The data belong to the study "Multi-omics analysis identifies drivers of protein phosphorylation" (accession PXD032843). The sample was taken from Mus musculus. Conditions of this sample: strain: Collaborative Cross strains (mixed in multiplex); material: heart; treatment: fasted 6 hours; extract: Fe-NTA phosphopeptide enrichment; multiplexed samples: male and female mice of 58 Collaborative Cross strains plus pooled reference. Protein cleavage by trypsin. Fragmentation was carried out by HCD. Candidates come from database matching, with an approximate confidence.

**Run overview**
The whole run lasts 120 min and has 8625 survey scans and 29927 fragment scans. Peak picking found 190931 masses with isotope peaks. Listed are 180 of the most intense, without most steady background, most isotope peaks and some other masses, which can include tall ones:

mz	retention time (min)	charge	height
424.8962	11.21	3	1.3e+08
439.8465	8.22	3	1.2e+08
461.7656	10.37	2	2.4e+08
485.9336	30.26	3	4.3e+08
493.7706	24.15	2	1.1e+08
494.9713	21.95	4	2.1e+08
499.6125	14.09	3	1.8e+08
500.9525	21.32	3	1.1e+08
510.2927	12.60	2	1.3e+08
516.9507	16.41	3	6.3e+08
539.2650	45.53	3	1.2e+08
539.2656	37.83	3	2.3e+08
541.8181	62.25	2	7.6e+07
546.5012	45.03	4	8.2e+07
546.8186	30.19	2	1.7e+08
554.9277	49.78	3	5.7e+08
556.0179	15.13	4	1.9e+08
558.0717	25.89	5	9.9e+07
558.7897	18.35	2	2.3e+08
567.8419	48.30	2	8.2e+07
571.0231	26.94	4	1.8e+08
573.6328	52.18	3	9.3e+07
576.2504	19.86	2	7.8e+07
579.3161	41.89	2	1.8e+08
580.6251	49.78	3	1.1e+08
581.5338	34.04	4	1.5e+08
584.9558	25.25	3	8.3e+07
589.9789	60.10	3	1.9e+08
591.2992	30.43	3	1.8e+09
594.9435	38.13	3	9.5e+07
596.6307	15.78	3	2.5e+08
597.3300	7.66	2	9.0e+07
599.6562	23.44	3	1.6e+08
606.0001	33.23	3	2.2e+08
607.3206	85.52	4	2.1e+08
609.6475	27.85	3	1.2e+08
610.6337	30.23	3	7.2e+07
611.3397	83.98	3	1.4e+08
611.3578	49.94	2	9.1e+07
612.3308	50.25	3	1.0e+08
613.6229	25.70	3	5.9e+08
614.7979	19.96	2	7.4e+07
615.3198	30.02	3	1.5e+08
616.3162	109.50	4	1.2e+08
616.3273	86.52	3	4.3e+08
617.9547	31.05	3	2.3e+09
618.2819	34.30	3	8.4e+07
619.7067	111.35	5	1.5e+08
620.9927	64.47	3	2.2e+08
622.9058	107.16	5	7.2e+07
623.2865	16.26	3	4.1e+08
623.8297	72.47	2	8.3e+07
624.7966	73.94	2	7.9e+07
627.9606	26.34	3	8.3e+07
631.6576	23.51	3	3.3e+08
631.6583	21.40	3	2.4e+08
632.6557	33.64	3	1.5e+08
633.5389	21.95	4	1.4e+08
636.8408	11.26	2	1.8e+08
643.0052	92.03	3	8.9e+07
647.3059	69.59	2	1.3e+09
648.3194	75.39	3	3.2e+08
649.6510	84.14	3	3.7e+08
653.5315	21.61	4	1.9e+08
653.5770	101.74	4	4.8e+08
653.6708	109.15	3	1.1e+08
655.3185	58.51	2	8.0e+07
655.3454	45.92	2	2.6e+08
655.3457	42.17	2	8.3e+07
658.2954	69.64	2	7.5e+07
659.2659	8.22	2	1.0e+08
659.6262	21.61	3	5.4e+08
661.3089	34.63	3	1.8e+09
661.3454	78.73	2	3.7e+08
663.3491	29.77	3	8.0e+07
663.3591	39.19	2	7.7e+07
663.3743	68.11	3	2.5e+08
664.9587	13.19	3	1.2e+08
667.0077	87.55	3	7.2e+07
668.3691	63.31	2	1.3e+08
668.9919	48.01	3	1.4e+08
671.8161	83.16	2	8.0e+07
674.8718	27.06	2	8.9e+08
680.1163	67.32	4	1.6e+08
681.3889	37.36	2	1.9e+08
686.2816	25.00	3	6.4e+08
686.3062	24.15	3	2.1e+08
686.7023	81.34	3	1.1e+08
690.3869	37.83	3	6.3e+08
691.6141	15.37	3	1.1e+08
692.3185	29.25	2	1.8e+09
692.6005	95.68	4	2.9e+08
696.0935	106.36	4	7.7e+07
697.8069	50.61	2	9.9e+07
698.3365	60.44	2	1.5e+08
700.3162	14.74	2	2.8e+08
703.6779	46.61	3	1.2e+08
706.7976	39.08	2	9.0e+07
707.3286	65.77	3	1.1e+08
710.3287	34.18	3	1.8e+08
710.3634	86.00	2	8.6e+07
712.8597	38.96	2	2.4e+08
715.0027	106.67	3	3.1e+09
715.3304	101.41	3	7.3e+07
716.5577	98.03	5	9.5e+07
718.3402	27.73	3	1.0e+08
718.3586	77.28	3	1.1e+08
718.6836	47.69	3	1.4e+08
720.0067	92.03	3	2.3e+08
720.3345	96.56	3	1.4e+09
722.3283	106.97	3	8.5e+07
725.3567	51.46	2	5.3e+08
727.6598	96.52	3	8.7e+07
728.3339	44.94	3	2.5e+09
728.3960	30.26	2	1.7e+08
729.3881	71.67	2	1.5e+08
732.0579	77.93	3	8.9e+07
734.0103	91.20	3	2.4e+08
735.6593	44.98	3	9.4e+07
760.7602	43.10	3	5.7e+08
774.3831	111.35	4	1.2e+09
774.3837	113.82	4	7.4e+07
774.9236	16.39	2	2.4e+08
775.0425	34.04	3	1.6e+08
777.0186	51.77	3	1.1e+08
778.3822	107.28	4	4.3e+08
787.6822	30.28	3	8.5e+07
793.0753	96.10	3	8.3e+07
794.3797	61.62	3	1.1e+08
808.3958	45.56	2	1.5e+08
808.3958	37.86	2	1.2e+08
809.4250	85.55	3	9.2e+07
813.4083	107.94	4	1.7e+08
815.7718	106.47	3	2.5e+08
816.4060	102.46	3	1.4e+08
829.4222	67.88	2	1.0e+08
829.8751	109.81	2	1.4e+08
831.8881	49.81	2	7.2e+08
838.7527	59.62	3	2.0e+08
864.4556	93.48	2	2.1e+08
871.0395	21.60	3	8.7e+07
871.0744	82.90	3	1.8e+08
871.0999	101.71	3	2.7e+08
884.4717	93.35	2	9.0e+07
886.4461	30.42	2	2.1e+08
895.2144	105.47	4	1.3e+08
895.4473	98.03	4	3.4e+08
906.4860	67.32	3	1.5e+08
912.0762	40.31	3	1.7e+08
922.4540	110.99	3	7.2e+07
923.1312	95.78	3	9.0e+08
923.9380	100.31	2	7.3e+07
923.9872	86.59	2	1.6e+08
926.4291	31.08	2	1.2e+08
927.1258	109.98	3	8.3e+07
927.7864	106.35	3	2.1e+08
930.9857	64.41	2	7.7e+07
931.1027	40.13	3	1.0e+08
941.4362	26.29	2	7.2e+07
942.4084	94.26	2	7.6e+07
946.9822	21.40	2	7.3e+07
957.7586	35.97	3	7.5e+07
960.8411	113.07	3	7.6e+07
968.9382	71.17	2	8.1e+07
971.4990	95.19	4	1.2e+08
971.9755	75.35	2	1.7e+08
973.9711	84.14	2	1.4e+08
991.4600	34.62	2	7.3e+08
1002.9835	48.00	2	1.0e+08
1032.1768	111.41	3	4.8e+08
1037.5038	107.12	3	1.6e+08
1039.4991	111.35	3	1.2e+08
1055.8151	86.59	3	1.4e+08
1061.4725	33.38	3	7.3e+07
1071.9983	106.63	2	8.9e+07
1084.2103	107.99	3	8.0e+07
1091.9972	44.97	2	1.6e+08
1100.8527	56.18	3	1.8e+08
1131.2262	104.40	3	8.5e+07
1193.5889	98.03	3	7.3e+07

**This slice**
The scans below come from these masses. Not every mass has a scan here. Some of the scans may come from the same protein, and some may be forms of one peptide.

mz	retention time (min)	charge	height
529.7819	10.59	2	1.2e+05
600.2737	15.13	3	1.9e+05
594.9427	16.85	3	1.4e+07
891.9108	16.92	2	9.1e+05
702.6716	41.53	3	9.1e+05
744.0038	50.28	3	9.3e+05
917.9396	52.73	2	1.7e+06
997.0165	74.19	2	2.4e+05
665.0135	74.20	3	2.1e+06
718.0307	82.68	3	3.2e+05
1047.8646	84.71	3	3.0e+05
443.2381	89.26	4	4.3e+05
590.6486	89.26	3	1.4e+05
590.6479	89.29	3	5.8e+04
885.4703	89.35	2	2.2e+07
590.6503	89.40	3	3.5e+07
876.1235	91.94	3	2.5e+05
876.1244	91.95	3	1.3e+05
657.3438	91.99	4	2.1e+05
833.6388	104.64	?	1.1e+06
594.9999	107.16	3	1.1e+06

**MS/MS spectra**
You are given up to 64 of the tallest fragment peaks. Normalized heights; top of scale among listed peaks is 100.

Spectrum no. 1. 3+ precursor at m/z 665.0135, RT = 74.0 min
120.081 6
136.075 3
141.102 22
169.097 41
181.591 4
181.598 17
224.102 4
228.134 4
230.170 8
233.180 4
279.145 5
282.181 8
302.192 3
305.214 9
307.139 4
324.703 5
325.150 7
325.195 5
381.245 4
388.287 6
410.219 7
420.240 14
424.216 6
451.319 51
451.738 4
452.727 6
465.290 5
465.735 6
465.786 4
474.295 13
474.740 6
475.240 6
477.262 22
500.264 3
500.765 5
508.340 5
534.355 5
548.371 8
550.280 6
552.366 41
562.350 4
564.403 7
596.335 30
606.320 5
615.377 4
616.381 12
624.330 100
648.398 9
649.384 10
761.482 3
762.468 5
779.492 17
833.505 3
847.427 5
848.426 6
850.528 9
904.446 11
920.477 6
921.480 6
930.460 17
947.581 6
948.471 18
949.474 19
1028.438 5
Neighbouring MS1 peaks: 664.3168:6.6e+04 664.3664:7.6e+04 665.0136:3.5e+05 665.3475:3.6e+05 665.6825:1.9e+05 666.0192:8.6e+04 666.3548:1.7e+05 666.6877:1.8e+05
Explained peaks:
451.32 y1 +K[TMTpro]
552.37 y2 +T
779.49 y4 +LN
850.53 y5 +A
947.58 y6 +P
474.30 y6^2+
420.24 b1 +[TMTpro]-D
477.26 b2 +G
624.33 b3 +F
534.36 y2-H2O
648.40 y3-H2O
649.38 y3-NH3
324.70 y3-H2O^2+
325.20 y3-NH3^2+
761.48 y4-H2O
762.47 y4-NH3
381.25 y4-H2O^2+
833.51 y5-NH3
465.29 y6-H2O^2+
465.79 y6-NH3^2+
606.32 b3-H2O
847.43 b6-H3PO4
948.47 b7-H3PO4
1028.44 b7-H2O
596.34 a3
141.10 int PA-CO
169.10 int PA
228.13 int LN
282.18 int PAL
120.08 Imm-F
305.21 tag ion
949.47 b7-H3PO4 isotope
Call: [TMTpro]-DGFPS[Phospho]GTPALNTK[TMTpro], 98%

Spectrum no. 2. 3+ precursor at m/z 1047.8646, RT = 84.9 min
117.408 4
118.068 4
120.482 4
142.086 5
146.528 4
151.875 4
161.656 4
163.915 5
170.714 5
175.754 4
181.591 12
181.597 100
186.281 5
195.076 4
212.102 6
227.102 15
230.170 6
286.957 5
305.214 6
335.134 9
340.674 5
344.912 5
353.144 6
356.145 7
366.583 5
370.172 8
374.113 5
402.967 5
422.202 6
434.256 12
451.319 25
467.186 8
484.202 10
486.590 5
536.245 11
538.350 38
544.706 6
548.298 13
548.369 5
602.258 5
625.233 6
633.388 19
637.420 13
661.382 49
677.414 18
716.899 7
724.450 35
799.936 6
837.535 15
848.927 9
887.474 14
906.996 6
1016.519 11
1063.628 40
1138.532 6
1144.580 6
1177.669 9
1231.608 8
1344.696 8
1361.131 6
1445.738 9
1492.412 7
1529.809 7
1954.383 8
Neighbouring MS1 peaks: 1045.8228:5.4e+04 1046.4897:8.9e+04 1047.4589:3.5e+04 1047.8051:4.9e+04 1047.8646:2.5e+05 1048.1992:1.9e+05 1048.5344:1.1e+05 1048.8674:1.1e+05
Explained peaks:
451.32 y1 +K[TMTpro]
538.35 y2 +S
637.42 y3 +V
724.45 y4 +S
837.54 y5 +I
1063.63 y7 +PE
1177.67 y8 +N
716.90 y11^2+ +PSA
848.93 y13^2+ +PS[Phospho]
434.26 b1 +[TMTpro]-E
548.30 b3 +GG
661.38 b4 +L
887.47 b6 +PE
1016.52 b7 +E
1144.58 b8 +Q
1231.61 b9 +S
1344.70 b10 +L
1445.74 b11 +T
799.94 y13-H3PO4^2+
907.00 y15-H3PO4^2+
633.39 a4
212.10 int NP
227.10 int PE
356.15 int PEE
370.17 int PSAN
484.20 int PEEQ
305.21 tag ion
Call: [TMTpro]-EGGLPEEQSLTPS[Phospho]PSANPEISVSK[TMTpro], 95%

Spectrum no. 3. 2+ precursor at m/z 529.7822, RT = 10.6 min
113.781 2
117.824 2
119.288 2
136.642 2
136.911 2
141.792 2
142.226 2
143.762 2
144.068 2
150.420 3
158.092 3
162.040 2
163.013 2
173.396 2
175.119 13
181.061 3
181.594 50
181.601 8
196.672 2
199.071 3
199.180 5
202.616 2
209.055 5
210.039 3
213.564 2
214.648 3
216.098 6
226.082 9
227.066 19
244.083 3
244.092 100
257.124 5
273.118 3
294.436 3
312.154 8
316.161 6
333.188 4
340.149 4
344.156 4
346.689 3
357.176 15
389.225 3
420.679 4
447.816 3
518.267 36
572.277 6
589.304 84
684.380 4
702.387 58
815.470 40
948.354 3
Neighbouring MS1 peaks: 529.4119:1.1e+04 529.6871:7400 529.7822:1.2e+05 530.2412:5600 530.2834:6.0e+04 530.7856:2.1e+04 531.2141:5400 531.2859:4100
Explained peaks:
175.12 y1 +R
589.30 y4 +DLW
702.39 y5 +I
815.47 y6 +I
244.09 b2 +[Acetyl]-NS
357.18 b3 +I
158.09 y1-NH3
572.28 y4-NH3
684.38 y5-H2O
226.08 b2-H2O
227.07 b2-NH3
340.15 b3-NH3
216.10 a2
Call: [Acetyl]-NSIIDLWR, 30%

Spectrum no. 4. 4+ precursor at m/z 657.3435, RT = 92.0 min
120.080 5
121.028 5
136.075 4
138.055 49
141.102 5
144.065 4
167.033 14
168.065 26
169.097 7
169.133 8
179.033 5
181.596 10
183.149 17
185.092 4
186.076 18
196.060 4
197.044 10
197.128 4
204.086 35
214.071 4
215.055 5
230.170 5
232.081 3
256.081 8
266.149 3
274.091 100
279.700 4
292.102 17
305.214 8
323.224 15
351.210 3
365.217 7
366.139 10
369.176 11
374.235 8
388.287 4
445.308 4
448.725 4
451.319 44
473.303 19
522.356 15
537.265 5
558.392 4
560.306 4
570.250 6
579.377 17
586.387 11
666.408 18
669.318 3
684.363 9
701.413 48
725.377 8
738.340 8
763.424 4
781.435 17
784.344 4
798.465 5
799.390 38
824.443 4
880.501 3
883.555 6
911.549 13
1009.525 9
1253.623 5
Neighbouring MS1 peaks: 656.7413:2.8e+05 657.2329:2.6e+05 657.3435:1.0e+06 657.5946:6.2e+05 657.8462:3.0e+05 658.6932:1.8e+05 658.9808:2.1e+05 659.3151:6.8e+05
Explained peaks:
451.32 y1 +K[TMTpro]
522.36 y2 +A
579.38 y3 +G
666.41 y4 +S
781.44 y5 +D
880.50 y6 +V
1253.62 y10
725.38 y12^2+ +PV
684.36 b3 +[TMTpro]-S[Phospho]VI
799.39 b4 +D
1009.53 b6 +PI
763.42 y5-H2O
473.30 b2-H3PO4
586.39 b3-H3PO4
701.41 b4-H3PO4
798.47 b5-H3PO4
911.55 b6-H3PO4
266.15 int PAP
365.22 int PAPV
369.18 int PVGD
537.27 int PAPVGD
570.25 int PVGDSN
305.21 tag ion
Call: [TMTpro]-S[Phospho]VIDPIPAPVGDSNVDSGAK[TMTpro], 99%

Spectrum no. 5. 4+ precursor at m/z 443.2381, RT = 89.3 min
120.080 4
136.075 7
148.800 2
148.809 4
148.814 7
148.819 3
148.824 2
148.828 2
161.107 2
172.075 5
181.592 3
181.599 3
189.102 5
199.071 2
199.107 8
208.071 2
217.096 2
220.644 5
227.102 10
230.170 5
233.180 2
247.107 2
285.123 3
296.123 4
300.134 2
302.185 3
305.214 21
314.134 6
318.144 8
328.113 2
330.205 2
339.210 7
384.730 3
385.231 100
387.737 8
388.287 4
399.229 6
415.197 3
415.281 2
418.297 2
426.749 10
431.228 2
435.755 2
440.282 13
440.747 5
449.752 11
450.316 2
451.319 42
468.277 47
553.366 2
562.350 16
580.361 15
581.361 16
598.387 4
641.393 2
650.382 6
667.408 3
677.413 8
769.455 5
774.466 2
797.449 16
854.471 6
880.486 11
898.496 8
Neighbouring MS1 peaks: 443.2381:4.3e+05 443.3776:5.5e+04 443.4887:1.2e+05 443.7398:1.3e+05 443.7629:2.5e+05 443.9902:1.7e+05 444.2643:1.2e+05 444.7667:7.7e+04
Explained peaks:
451.32 y1 +K[TMTpro]
580.36 y2 +E
677.41 y3 +P
339.21 y3^2+
774.47 y4 +P
387.74 y4^2+
468.28 b1 +[TMTpro]-Y
581.36 b2 +L
562.35 y2-H2O
330.21 y3-H2O^2+
650.38 b3-H3PO4
797.45 b4-H3PO4
898.50 b5-H3PO4
440.28 a1
553.37 a2
199.11 int TP
227.10 int PE
120.08 Imm-F
136.08 Imm-Y
305.21 tag ion
Call: [TMTpro]-YLS[Phospho]FTPPEK[TMTpro], 95%

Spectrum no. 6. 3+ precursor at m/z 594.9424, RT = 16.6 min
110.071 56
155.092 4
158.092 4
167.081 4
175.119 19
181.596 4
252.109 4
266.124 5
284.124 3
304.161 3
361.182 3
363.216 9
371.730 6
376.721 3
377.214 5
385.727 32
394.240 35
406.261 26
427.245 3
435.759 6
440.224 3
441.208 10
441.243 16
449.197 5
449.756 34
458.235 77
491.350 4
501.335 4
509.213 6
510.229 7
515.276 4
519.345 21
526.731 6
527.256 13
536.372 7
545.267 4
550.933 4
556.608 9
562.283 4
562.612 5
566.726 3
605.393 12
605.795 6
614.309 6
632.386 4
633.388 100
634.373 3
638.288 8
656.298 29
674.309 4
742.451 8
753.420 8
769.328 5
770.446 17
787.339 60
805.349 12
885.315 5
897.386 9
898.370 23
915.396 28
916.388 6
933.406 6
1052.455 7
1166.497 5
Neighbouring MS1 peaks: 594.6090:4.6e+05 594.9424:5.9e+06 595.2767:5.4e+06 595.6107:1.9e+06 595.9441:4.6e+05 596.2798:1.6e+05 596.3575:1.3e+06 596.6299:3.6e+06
Explained peaks:
175.12 y1 +R
304.16 y2 +E
361.18 y3 +G
458.24 y4 +P
885.32 y7 +MES[Phospho]
406.26 b1 +[TMTpro]-T
519.35 b2 +I
633.39 b3 +N
770.45 b4 +H
385.73 b4^2+
449.76 b5^2+ +Q
515.28 b6^2+ +M
158.09 y1-NH3
440.22 y4-H2O
441.21 y4-NH3
527.26 y5-H3PO4
656.30 y6-H3PO4
787.34 y7-H3PO4
915.40 y8-H3PO4
1052.46 y9-H3PO4
526.73 y9-H3PO4^2+
1166.50 y10-H3PO4
501.34 b2-H2O
753.42 b4-NH3
376.72 b4-H2O^2+
377.21 b4-NH3^2+
441.24 b5-NH3^2+
614.31 b8-H3PO4^2+
491.35 a2
605.39 a3
742.45 a4
562.28 precursor-H3PO4^3+
252.11 int NH
266.12 int HQ
284.12 int PGE
110.07 Imm-H
Call: [TMTpro]-TINHQMES[Phospho]PGER, 99%

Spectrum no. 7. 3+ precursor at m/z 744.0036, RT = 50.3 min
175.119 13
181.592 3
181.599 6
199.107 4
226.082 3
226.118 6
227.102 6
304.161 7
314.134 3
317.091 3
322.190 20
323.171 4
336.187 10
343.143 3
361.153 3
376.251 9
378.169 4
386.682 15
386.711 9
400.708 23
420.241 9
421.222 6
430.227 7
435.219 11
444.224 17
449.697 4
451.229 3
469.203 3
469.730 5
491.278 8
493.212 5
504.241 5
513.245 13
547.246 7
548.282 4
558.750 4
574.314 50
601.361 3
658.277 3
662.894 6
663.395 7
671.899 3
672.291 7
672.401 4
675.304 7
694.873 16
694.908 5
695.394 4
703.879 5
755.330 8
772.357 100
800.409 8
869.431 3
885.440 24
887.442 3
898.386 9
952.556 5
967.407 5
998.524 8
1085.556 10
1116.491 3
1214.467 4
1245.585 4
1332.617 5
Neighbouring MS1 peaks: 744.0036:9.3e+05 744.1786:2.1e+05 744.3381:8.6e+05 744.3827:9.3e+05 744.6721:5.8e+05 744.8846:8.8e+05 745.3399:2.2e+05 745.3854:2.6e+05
Explained peaks:
175.12 y1 +R
304.16 y2 +E
547.25 y4 +NE
675.30 y5 +Q
772.36 y6 +P
386.68 y6^2+
885.44 y7 +L
998.52 y8 +L
1085.56 y9 +S
1245.59 y10 +C[Carbamidomethyl]
1332.62 y11 +S
420.24 b1 +[TMTpro]-D
491.28 b2 +A
672.29 b3 +T[Phospho]
898.39 b5 +PE
658.28 y5-NH3
755.33 y6-NH3
378.17 y6-NH3^2+
574.31 b3-H3PO4
800.41 b5-H3PO4
887.44 b6-H3PO4
967.41 b6-H2O
1214.47 b8-H2O
199.11 int PE-CO
226.12 int PQ
227.10 int PE
314.13 int PES
343.14 int C[Carbamidomethyl]SL-H2O
361.15 int C[Carbamidomethyl]SL
469.20 int PQNE
Call: [TMTpro]-DAT[Phospho]PESC[Carbamidomethyl]SLLPQNEER, 99%

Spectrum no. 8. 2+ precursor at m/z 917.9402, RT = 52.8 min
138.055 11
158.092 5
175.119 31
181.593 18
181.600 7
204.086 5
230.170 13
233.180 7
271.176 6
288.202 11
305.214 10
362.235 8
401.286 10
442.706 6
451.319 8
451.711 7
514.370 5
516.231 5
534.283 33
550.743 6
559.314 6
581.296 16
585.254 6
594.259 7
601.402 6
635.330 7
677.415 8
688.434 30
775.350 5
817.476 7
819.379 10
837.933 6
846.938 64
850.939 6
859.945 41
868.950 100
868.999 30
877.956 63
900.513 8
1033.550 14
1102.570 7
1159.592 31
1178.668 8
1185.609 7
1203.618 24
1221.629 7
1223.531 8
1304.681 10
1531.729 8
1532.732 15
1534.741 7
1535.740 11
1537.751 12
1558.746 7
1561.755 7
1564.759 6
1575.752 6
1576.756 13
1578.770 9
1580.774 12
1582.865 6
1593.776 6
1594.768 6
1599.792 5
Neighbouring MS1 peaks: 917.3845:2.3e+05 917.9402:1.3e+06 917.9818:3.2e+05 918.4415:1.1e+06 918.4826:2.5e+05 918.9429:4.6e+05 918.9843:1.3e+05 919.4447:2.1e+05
Explained peaks:
175.12 y1 +R
288.20 y2 +I
401.29 y3 +I
514.37 y4 +I
601.40 y5 +S
688.43 y6 +S
817.48 y7 +E
1033.55 y9 +DT
362.24 b1 +[TMTpro]-G
534.28 b3 +GD
635.33 b4 +T
158.09 y1-NH3
271.18 y2-NH3
900.51 y8-H2O
1102.57 y10-H3PO4
1203.62 y11-H3PO4
819.38 b6-H3PO4
1223.53 b10-H3PO4
868.95 precursor-H3PO4^2+
305.21 tag ion
Call: [TMTpro]-GGDTS[Phospho]DTESSIIIR, 95%; [TMTpro]-GGDTSDT[Phospho]ESSIIIR, 5%
These differ only in where the modification sits.

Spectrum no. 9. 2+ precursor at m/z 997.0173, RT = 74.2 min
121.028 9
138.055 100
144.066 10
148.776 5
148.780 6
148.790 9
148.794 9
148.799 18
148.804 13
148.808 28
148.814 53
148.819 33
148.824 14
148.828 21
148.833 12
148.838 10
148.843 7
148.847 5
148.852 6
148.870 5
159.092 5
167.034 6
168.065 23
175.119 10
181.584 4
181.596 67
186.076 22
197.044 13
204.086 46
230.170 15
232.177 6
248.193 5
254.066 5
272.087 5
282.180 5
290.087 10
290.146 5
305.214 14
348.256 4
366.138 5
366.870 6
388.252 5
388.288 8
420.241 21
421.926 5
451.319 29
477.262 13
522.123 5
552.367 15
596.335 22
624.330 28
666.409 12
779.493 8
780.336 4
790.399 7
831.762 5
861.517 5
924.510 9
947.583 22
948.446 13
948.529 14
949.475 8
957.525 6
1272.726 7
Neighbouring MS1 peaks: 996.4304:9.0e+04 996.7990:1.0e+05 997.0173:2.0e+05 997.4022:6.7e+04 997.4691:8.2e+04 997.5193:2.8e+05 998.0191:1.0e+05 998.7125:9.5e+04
Same neutral mass as scan 1, in a different charge state and at about the same time. A modification may sit on another residue here, which would move the fragments between the two sites. Shared peaks include that scan's b1, b2, b3, y1, y2, y4 and y6.
Explained peaks:
451.32 y1 +K[TMTpro]
552.37 y2 +T
666.41 y3 +N
779.49 y4 +L
947.58 y6 +PA
420.24 b1 +[TMTpro]-D
477.26 b2 +G
624.33 b3 +F
790.40 b5-H2O
596.34 a3
305.21 tag ion
Call: [TMTpro]-DGFPSGT[Phospho]PALNTK[TMTpro], 50%; [TMTpro]-DGFPS[Phospho]GTPALNTK[TMTpro], 45%
These differ only in where the modification sits.

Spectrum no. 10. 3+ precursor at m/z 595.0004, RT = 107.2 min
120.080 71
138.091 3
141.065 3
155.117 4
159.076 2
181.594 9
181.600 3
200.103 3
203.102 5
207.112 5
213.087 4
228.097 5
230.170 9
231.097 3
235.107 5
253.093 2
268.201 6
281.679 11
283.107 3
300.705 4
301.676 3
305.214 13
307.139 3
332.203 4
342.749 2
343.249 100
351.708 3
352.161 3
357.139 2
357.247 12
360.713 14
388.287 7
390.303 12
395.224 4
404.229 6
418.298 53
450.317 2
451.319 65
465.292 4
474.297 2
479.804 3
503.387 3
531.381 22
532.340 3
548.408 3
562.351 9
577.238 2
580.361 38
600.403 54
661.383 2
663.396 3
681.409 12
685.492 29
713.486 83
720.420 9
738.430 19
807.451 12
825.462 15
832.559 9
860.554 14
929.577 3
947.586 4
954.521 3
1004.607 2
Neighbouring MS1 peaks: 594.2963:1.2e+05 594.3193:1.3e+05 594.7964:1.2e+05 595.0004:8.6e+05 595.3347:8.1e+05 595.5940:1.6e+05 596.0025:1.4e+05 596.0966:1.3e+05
Explained peaks:
451.32 y1 +K[TMTpro]
580.36 y2 +E
681.41 y3 +T
738.43 y4 +G
825.46 y5 +S
418.30 b1 +[TMTpro]-I
531.38 b2 +I
562.35 y2-H2O
281.68 y2-H2O^2+
663.40 y3-H2O
332.20 y3-H2O^2+
720.42 y4-H2O
360.71 y4-H2O^2+
807.45 y5-H2O
404.23 y5-H2O^2+
954.52 y6-H2O
600.40 b3-H3PO4
713.49 b4-H3PO4
860.55 b5-H3PO4
947.59 b6-H3PO4
1004.61 b7-H3PO4
390.30 a1
503.39 a2
141.07 int GT-H2O
159.08 int GT
203.10 int TE-CO
207.11 int FS-CO
213.09 int TE-H2O
231.10 int TE
235.11 int FS
120.08 Imm-F
305.21 tag ion
Call: [TMTpro]-IIS[Phospho]IFSGTEK[TMTpro], 99%

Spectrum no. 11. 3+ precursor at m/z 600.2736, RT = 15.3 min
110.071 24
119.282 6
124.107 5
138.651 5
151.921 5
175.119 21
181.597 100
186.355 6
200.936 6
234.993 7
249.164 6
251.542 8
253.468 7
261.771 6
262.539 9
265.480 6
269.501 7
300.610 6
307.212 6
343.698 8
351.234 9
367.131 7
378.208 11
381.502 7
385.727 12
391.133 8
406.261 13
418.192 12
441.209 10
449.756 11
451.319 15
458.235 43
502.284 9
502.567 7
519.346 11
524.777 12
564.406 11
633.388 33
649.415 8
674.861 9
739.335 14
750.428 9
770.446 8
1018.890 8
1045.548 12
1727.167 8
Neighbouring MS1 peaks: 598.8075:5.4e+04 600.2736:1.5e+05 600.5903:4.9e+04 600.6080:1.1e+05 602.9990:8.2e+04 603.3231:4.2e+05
Against scan 6, this peptide measures about 15.99 Da heavier. Recurring here: that scan's b1, b2, b3, b4, b4^2+, b5^2+, y1 and y4.
Explained peaks:
175.12 y1 +R
458.24 y4 +PGE
406.26 b1 +[TMTpro]-T
519.35 b2 +I
633.39 b3 +N
770.45 b4 +H
385.73 b4^2+
449.76 b5^2+ +Q
1045.55 b6 +M[Oxidation]
441.21 y4-NH3
110.07 Imm-H
Call: [TMTpro]-TINHQM[Oxidation]ES[Phospho]PGER, 99%

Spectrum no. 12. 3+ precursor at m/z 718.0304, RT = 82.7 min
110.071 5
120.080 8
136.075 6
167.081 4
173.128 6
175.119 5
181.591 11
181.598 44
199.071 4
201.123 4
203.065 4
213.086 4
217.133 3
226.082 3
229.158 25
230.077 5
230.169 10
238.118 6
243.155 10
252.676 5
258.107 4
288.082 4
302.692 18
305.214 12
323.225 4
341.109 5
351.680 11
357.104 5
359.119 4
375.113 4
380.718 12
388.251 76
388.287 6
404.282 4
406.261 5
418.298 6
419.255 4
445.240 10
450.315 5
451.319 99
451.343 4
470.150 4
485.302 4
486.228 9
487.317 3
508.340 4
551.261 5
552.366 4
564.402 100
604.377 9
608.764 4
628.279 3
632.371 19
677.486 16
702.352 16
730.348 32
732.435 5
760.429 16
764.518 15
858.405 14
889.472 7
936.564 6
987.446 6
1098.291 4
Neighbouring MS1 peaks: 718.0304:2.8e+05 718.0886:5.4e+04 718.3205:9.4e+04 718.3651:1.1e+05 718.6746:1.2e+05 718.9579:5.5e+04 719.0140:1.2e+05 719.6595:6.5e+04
Explained peaks:
451.32 y1 +K[TMTpro]
564.40 y2 +L
677.49 y3 +L
764.52 y4 +S
936.56 y6 +GD
486.23 b1 +[TMTpro]-T[Phospho]
730.35 b3 +PF
858.41 b4 +Q
987.45 b5 +E
485.30 b2-H3PO4
632.37 b3-H3PO4
760.43 b4-H3PO4
889.47 b5-H3PO4
702.35 a3
173.13 int SL-CO
201.12 int SL
203.07 int DS
230.08 int ND
258.11 int QE
288.08 int DGD
341.11 int END-H2O
359.12 int END
375.11 int DGDS
120.08 Imm-F
305.21 tag ion
Call: [TMTpro]-T[Phospho]PFQENDGDSLLK[TMTpro], 99%

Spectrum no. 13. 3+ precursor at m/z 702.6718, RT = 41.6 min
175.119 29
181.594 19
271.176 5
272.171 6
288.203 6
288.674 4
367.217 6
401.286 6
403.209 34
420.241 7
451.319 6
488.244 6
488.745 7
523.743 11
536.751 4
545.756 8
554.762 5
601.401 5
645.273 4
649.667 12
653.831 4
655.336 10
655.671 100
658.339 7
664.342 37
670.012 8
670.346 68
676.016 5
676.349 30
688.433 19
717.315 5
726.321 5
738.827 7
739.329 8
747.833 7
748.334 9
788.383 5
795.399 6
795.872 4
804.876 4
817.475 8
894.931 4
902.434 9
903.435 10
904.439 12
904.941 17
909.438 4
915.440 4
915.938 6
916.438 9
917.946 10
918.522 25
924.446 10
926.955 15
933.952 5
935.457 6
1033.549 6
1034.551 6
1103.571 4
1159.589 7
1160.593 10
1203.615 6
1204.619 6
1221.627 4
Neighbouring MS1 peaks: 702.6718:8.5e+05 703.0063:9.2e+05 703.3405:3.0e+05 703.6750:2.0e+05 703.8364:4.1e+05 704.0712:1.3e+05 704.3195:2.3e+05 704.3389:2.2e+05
Against scan 8, this peptide measures about 271.13 Da heavier. Recurring here: that scan's y1, y2, y3, y5, y6, y7 and y9.
Explained peaks:
175.12 y1 +R
288.20 y2 +I
401.29 y3 +I
601.40 y5 +SI
688.43 y6 +S
817.48 y7 +E
918.52 y8 +T
1033.55 y9 +D
420.24 b1 +[TMTpro]-D
288.67 b2^2+ +R
403.21 b5^2+ +GGD
645.27 b9^2+
271.18 y2-NH3
1203.62 y11-H3PO4
788.38 b5-NH3
488.24 b7-H3PO4^2+
545.76 b8-H3PO4^2+
747.83 b12-H3PO4^2+
670.01 precursor-H3PO4^3+
488.75 b7-H3PO4^2+ isotope
748.33 b12-H3PO4^2+ isotope
1034.55 y9 isotope
1204.62 y11-H3PO4 isotope
Call: [TMTpro]-DRGGDTS[Phospho]DTESSIIIR, 70%; [TMTpro]-DRGGDT[Phospho]SDTESSIIIR, 25%
These differ only in where the modification sits.

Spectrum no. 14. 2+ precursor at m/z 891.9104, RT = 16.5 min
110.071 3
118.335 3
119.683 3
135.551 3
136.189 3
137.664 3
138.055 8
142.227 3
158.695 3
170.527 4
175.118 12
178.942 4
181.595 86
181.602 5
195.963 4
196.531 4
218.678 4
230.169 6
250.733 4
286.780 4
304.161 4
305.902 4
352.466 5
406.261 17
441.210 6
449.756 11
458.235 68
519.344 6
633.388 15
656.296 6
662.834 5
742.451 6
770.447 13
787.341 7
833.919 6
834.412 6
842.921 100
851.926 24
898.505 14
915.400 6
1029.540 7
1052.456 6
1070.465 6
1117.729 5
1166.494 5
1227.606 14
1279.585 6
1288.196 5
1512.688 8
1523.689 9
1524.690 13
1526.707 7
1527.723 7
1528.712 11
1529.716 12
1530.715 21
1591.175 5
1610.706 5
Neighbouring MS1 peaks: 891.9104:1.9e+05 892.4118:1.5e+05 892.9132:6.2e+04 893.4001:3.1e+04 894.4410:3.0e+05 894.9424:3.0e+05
Same neutral mass as scan 6, at another charge and at about the same time. The peaks in common include scan 6's b1, b2, b3, b4, y1, y2 and y4.
Explained peaks:
175.12 y1 +R
304.16 y2 +E
458.24 y4 +PG
406.26 b1 +[TMTpro]-T
519.34 b2 +I
633.39 b3 +N
770.45 b4 +H
898.51 b5 +Q
1029.54 b6 +M
441.21 y4-NH3
656.30 y6-H3PO4
787.34 y7-H3PO4
915.40 y8-H3PO4
1052.46 y9-H3PO4
1166.49 y10-H3PO4
1279.59 y11-H3PO4
1227.61 b8-H3PO4
662.83 b9-H3PO4^2+
742.45 a4
842.92 precursor-H3PO4^2+
110.07 Imm-H
Call: [TMTpro]-TINHQMES[Phospho]PGER, 99%

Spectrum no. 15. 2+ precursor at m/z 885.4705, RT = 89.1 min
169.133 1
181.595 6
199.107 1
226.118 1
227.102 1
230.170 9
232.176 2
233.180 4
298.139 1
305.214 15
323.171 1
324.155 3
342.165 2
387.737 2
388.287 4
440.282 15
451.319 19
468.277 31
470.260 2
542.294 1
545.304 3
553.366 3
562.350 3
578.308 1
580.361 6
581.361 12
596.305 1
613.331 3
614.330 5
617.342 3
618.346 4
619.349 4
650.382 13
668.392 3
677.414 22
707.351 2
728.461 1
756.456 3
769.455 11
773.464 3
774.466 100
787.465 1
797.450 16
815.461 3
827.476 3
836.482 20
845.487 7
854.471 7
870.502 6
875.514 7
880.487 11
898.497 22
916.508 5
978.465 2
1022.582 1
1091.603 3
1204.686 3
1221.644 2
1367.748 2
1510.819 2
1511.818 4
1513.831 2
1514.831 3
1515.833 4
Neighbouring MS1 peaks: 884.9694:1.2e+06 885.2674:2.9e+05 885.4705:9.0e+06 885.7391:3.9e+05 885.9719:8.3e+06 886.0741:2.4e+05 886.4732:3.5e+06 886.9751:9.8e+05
The same neutral mass as scan 5, at another charge and at about the same time. Recurring here: scan 5's b1, b2, y1, y2, y3, y4 and y4^2+.
Explained peaks:
451.32 y1 +K[TMTpro]
580.36 y2 +E
677.41 y3 +P
774.47 y4 +P
387.74 y4^2+
875.51 y5 +T
1022.58 y6 +F
468.28 b1 +[TMTpro]-Y
581.36 b2 +L
562.35 y2-H2O
756.46 y4-H2O
1091.60 y7-H3PO4
1204.69 y8-H3PO4
650.38 b3-H3PO4
797.45 b4-H3PO4
898.50 b5-H3PO4
978.47 b5-H2O
1221.64 b8-H3PO4
440.28 a1
553.37 a2
836.48 precursor-H3PO4^2+
199.11 int TP
227.10 int PE
324.16 int PPE
305.21 tag ion
Call: [TMTpro]-YLS[Phospho]FTPPEK[TMTpro], 98%

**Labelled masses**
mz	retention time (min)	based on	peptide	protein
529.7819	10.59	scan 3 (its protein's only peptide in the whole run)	[Acetyl]-NSIIDLWR (only a guess)	Spata31e5, if the peptide is right (rests on one peptide)
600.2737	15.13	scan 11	[TMTpro]-TINHQM[Oxidation]ES[Phospho]PGER	Limch1
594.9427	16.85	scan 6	[TMTpro]-TINHQMES[Phospho]PGER	Limch1
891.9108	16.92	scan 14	[TMTpro]-TINHQMES[Phospho]PGER	Limch1
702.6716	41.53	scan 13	[TMTpro]-DRGGDTS[Phospho]DTESSIIIR (site uncertain)	Sp100
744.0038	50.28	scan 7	[TMTpro]-DAT[Phospho]PESC[Carbamidomethyl]SLLPQNEER	Sp100
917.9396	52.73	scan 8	[TMTpro]-GGDTS[Phospho]DTESSIIIR (site uncertain)	Sp100
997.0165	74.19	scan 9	[TMTpro]-DGFPSGT[Phospho]PALNTK[TMTpro] (site uncertain)	Pak2
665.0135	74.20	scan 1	[TMTpro]-DGFPS[Phospho]GTPALNTK[TMTpro]	Pak2
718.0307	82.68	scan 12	[TMTpro]-T[Phospho]PFQENDGDSLLK[TMTpro]	Limch1
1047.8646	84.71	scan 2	[TMTpro]-EGGLPEEQSLTPS[Phospho]PSANPEISVSK[TMTpro]	Limch1
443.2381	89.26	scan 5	[TMTpro]-YLS[Phospho]FTPPEK[TMTpro]	Pak2
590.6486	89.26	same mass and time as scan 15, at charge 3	[TMTpro]-YLS[Phospho]FTPPEK[TMTpro]	Pak2
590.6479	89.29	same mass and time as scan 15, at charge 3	[TMTpro]-YLS[Phospho]FTPPEK[TMTpro]	Pak2
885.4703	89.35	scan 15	[TMTpro]-YLS[Phospho]FTPPEK[TMTpro]	Pak2
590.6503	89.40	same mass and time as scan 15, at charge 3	[TMTpro]-YLS[Phospho]FTPPEK[TMTpro]	Pak2
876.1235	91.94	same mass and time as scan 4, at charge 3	[TMTpro]-S[Phospho]VIDPIPAPVGDSNVDSGAK[TMTpro]	Pak2
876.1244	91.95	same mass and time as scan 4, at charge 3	[TMTpro]-S[Phospho]VIDPIPAPVGDSNVDSGAK[TMTpro]	Pak2
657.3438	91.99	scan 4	[TMTpro]-S[Phospho]VIDPIPAPVGDSNVDSGAK[TMTpro]	Pak2
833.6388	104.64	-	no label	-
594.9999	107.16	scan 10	[TMTpro]-IIS[Phospho]IFSGTEK[TMTpro]	Pak2

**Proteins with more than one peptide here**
- Scans 1, 4, 5, 9, 10 and 15: 4 peptides of Serine/threonine-protein kinase PAK 2 (Pak2, Q8CIN4). These scans cover residues 53-62, 139-160 and 197-216 of its 524 residues.
- Scans 2, 6, 11, 12 and 14: 3 peptides of LIM and calponin homology domains-containing protein 1 (Limch1, Q3UH68). These scans cover residues 874-886, 889-912 and 966-977 of its 1057 residues.
- Scans 7, 8 and 13: 3 peptides of Nuclear autoantigen Sp-100 (Sp100, O35892). These scans cover residues 207-222 and 308-323 of its 482 residues.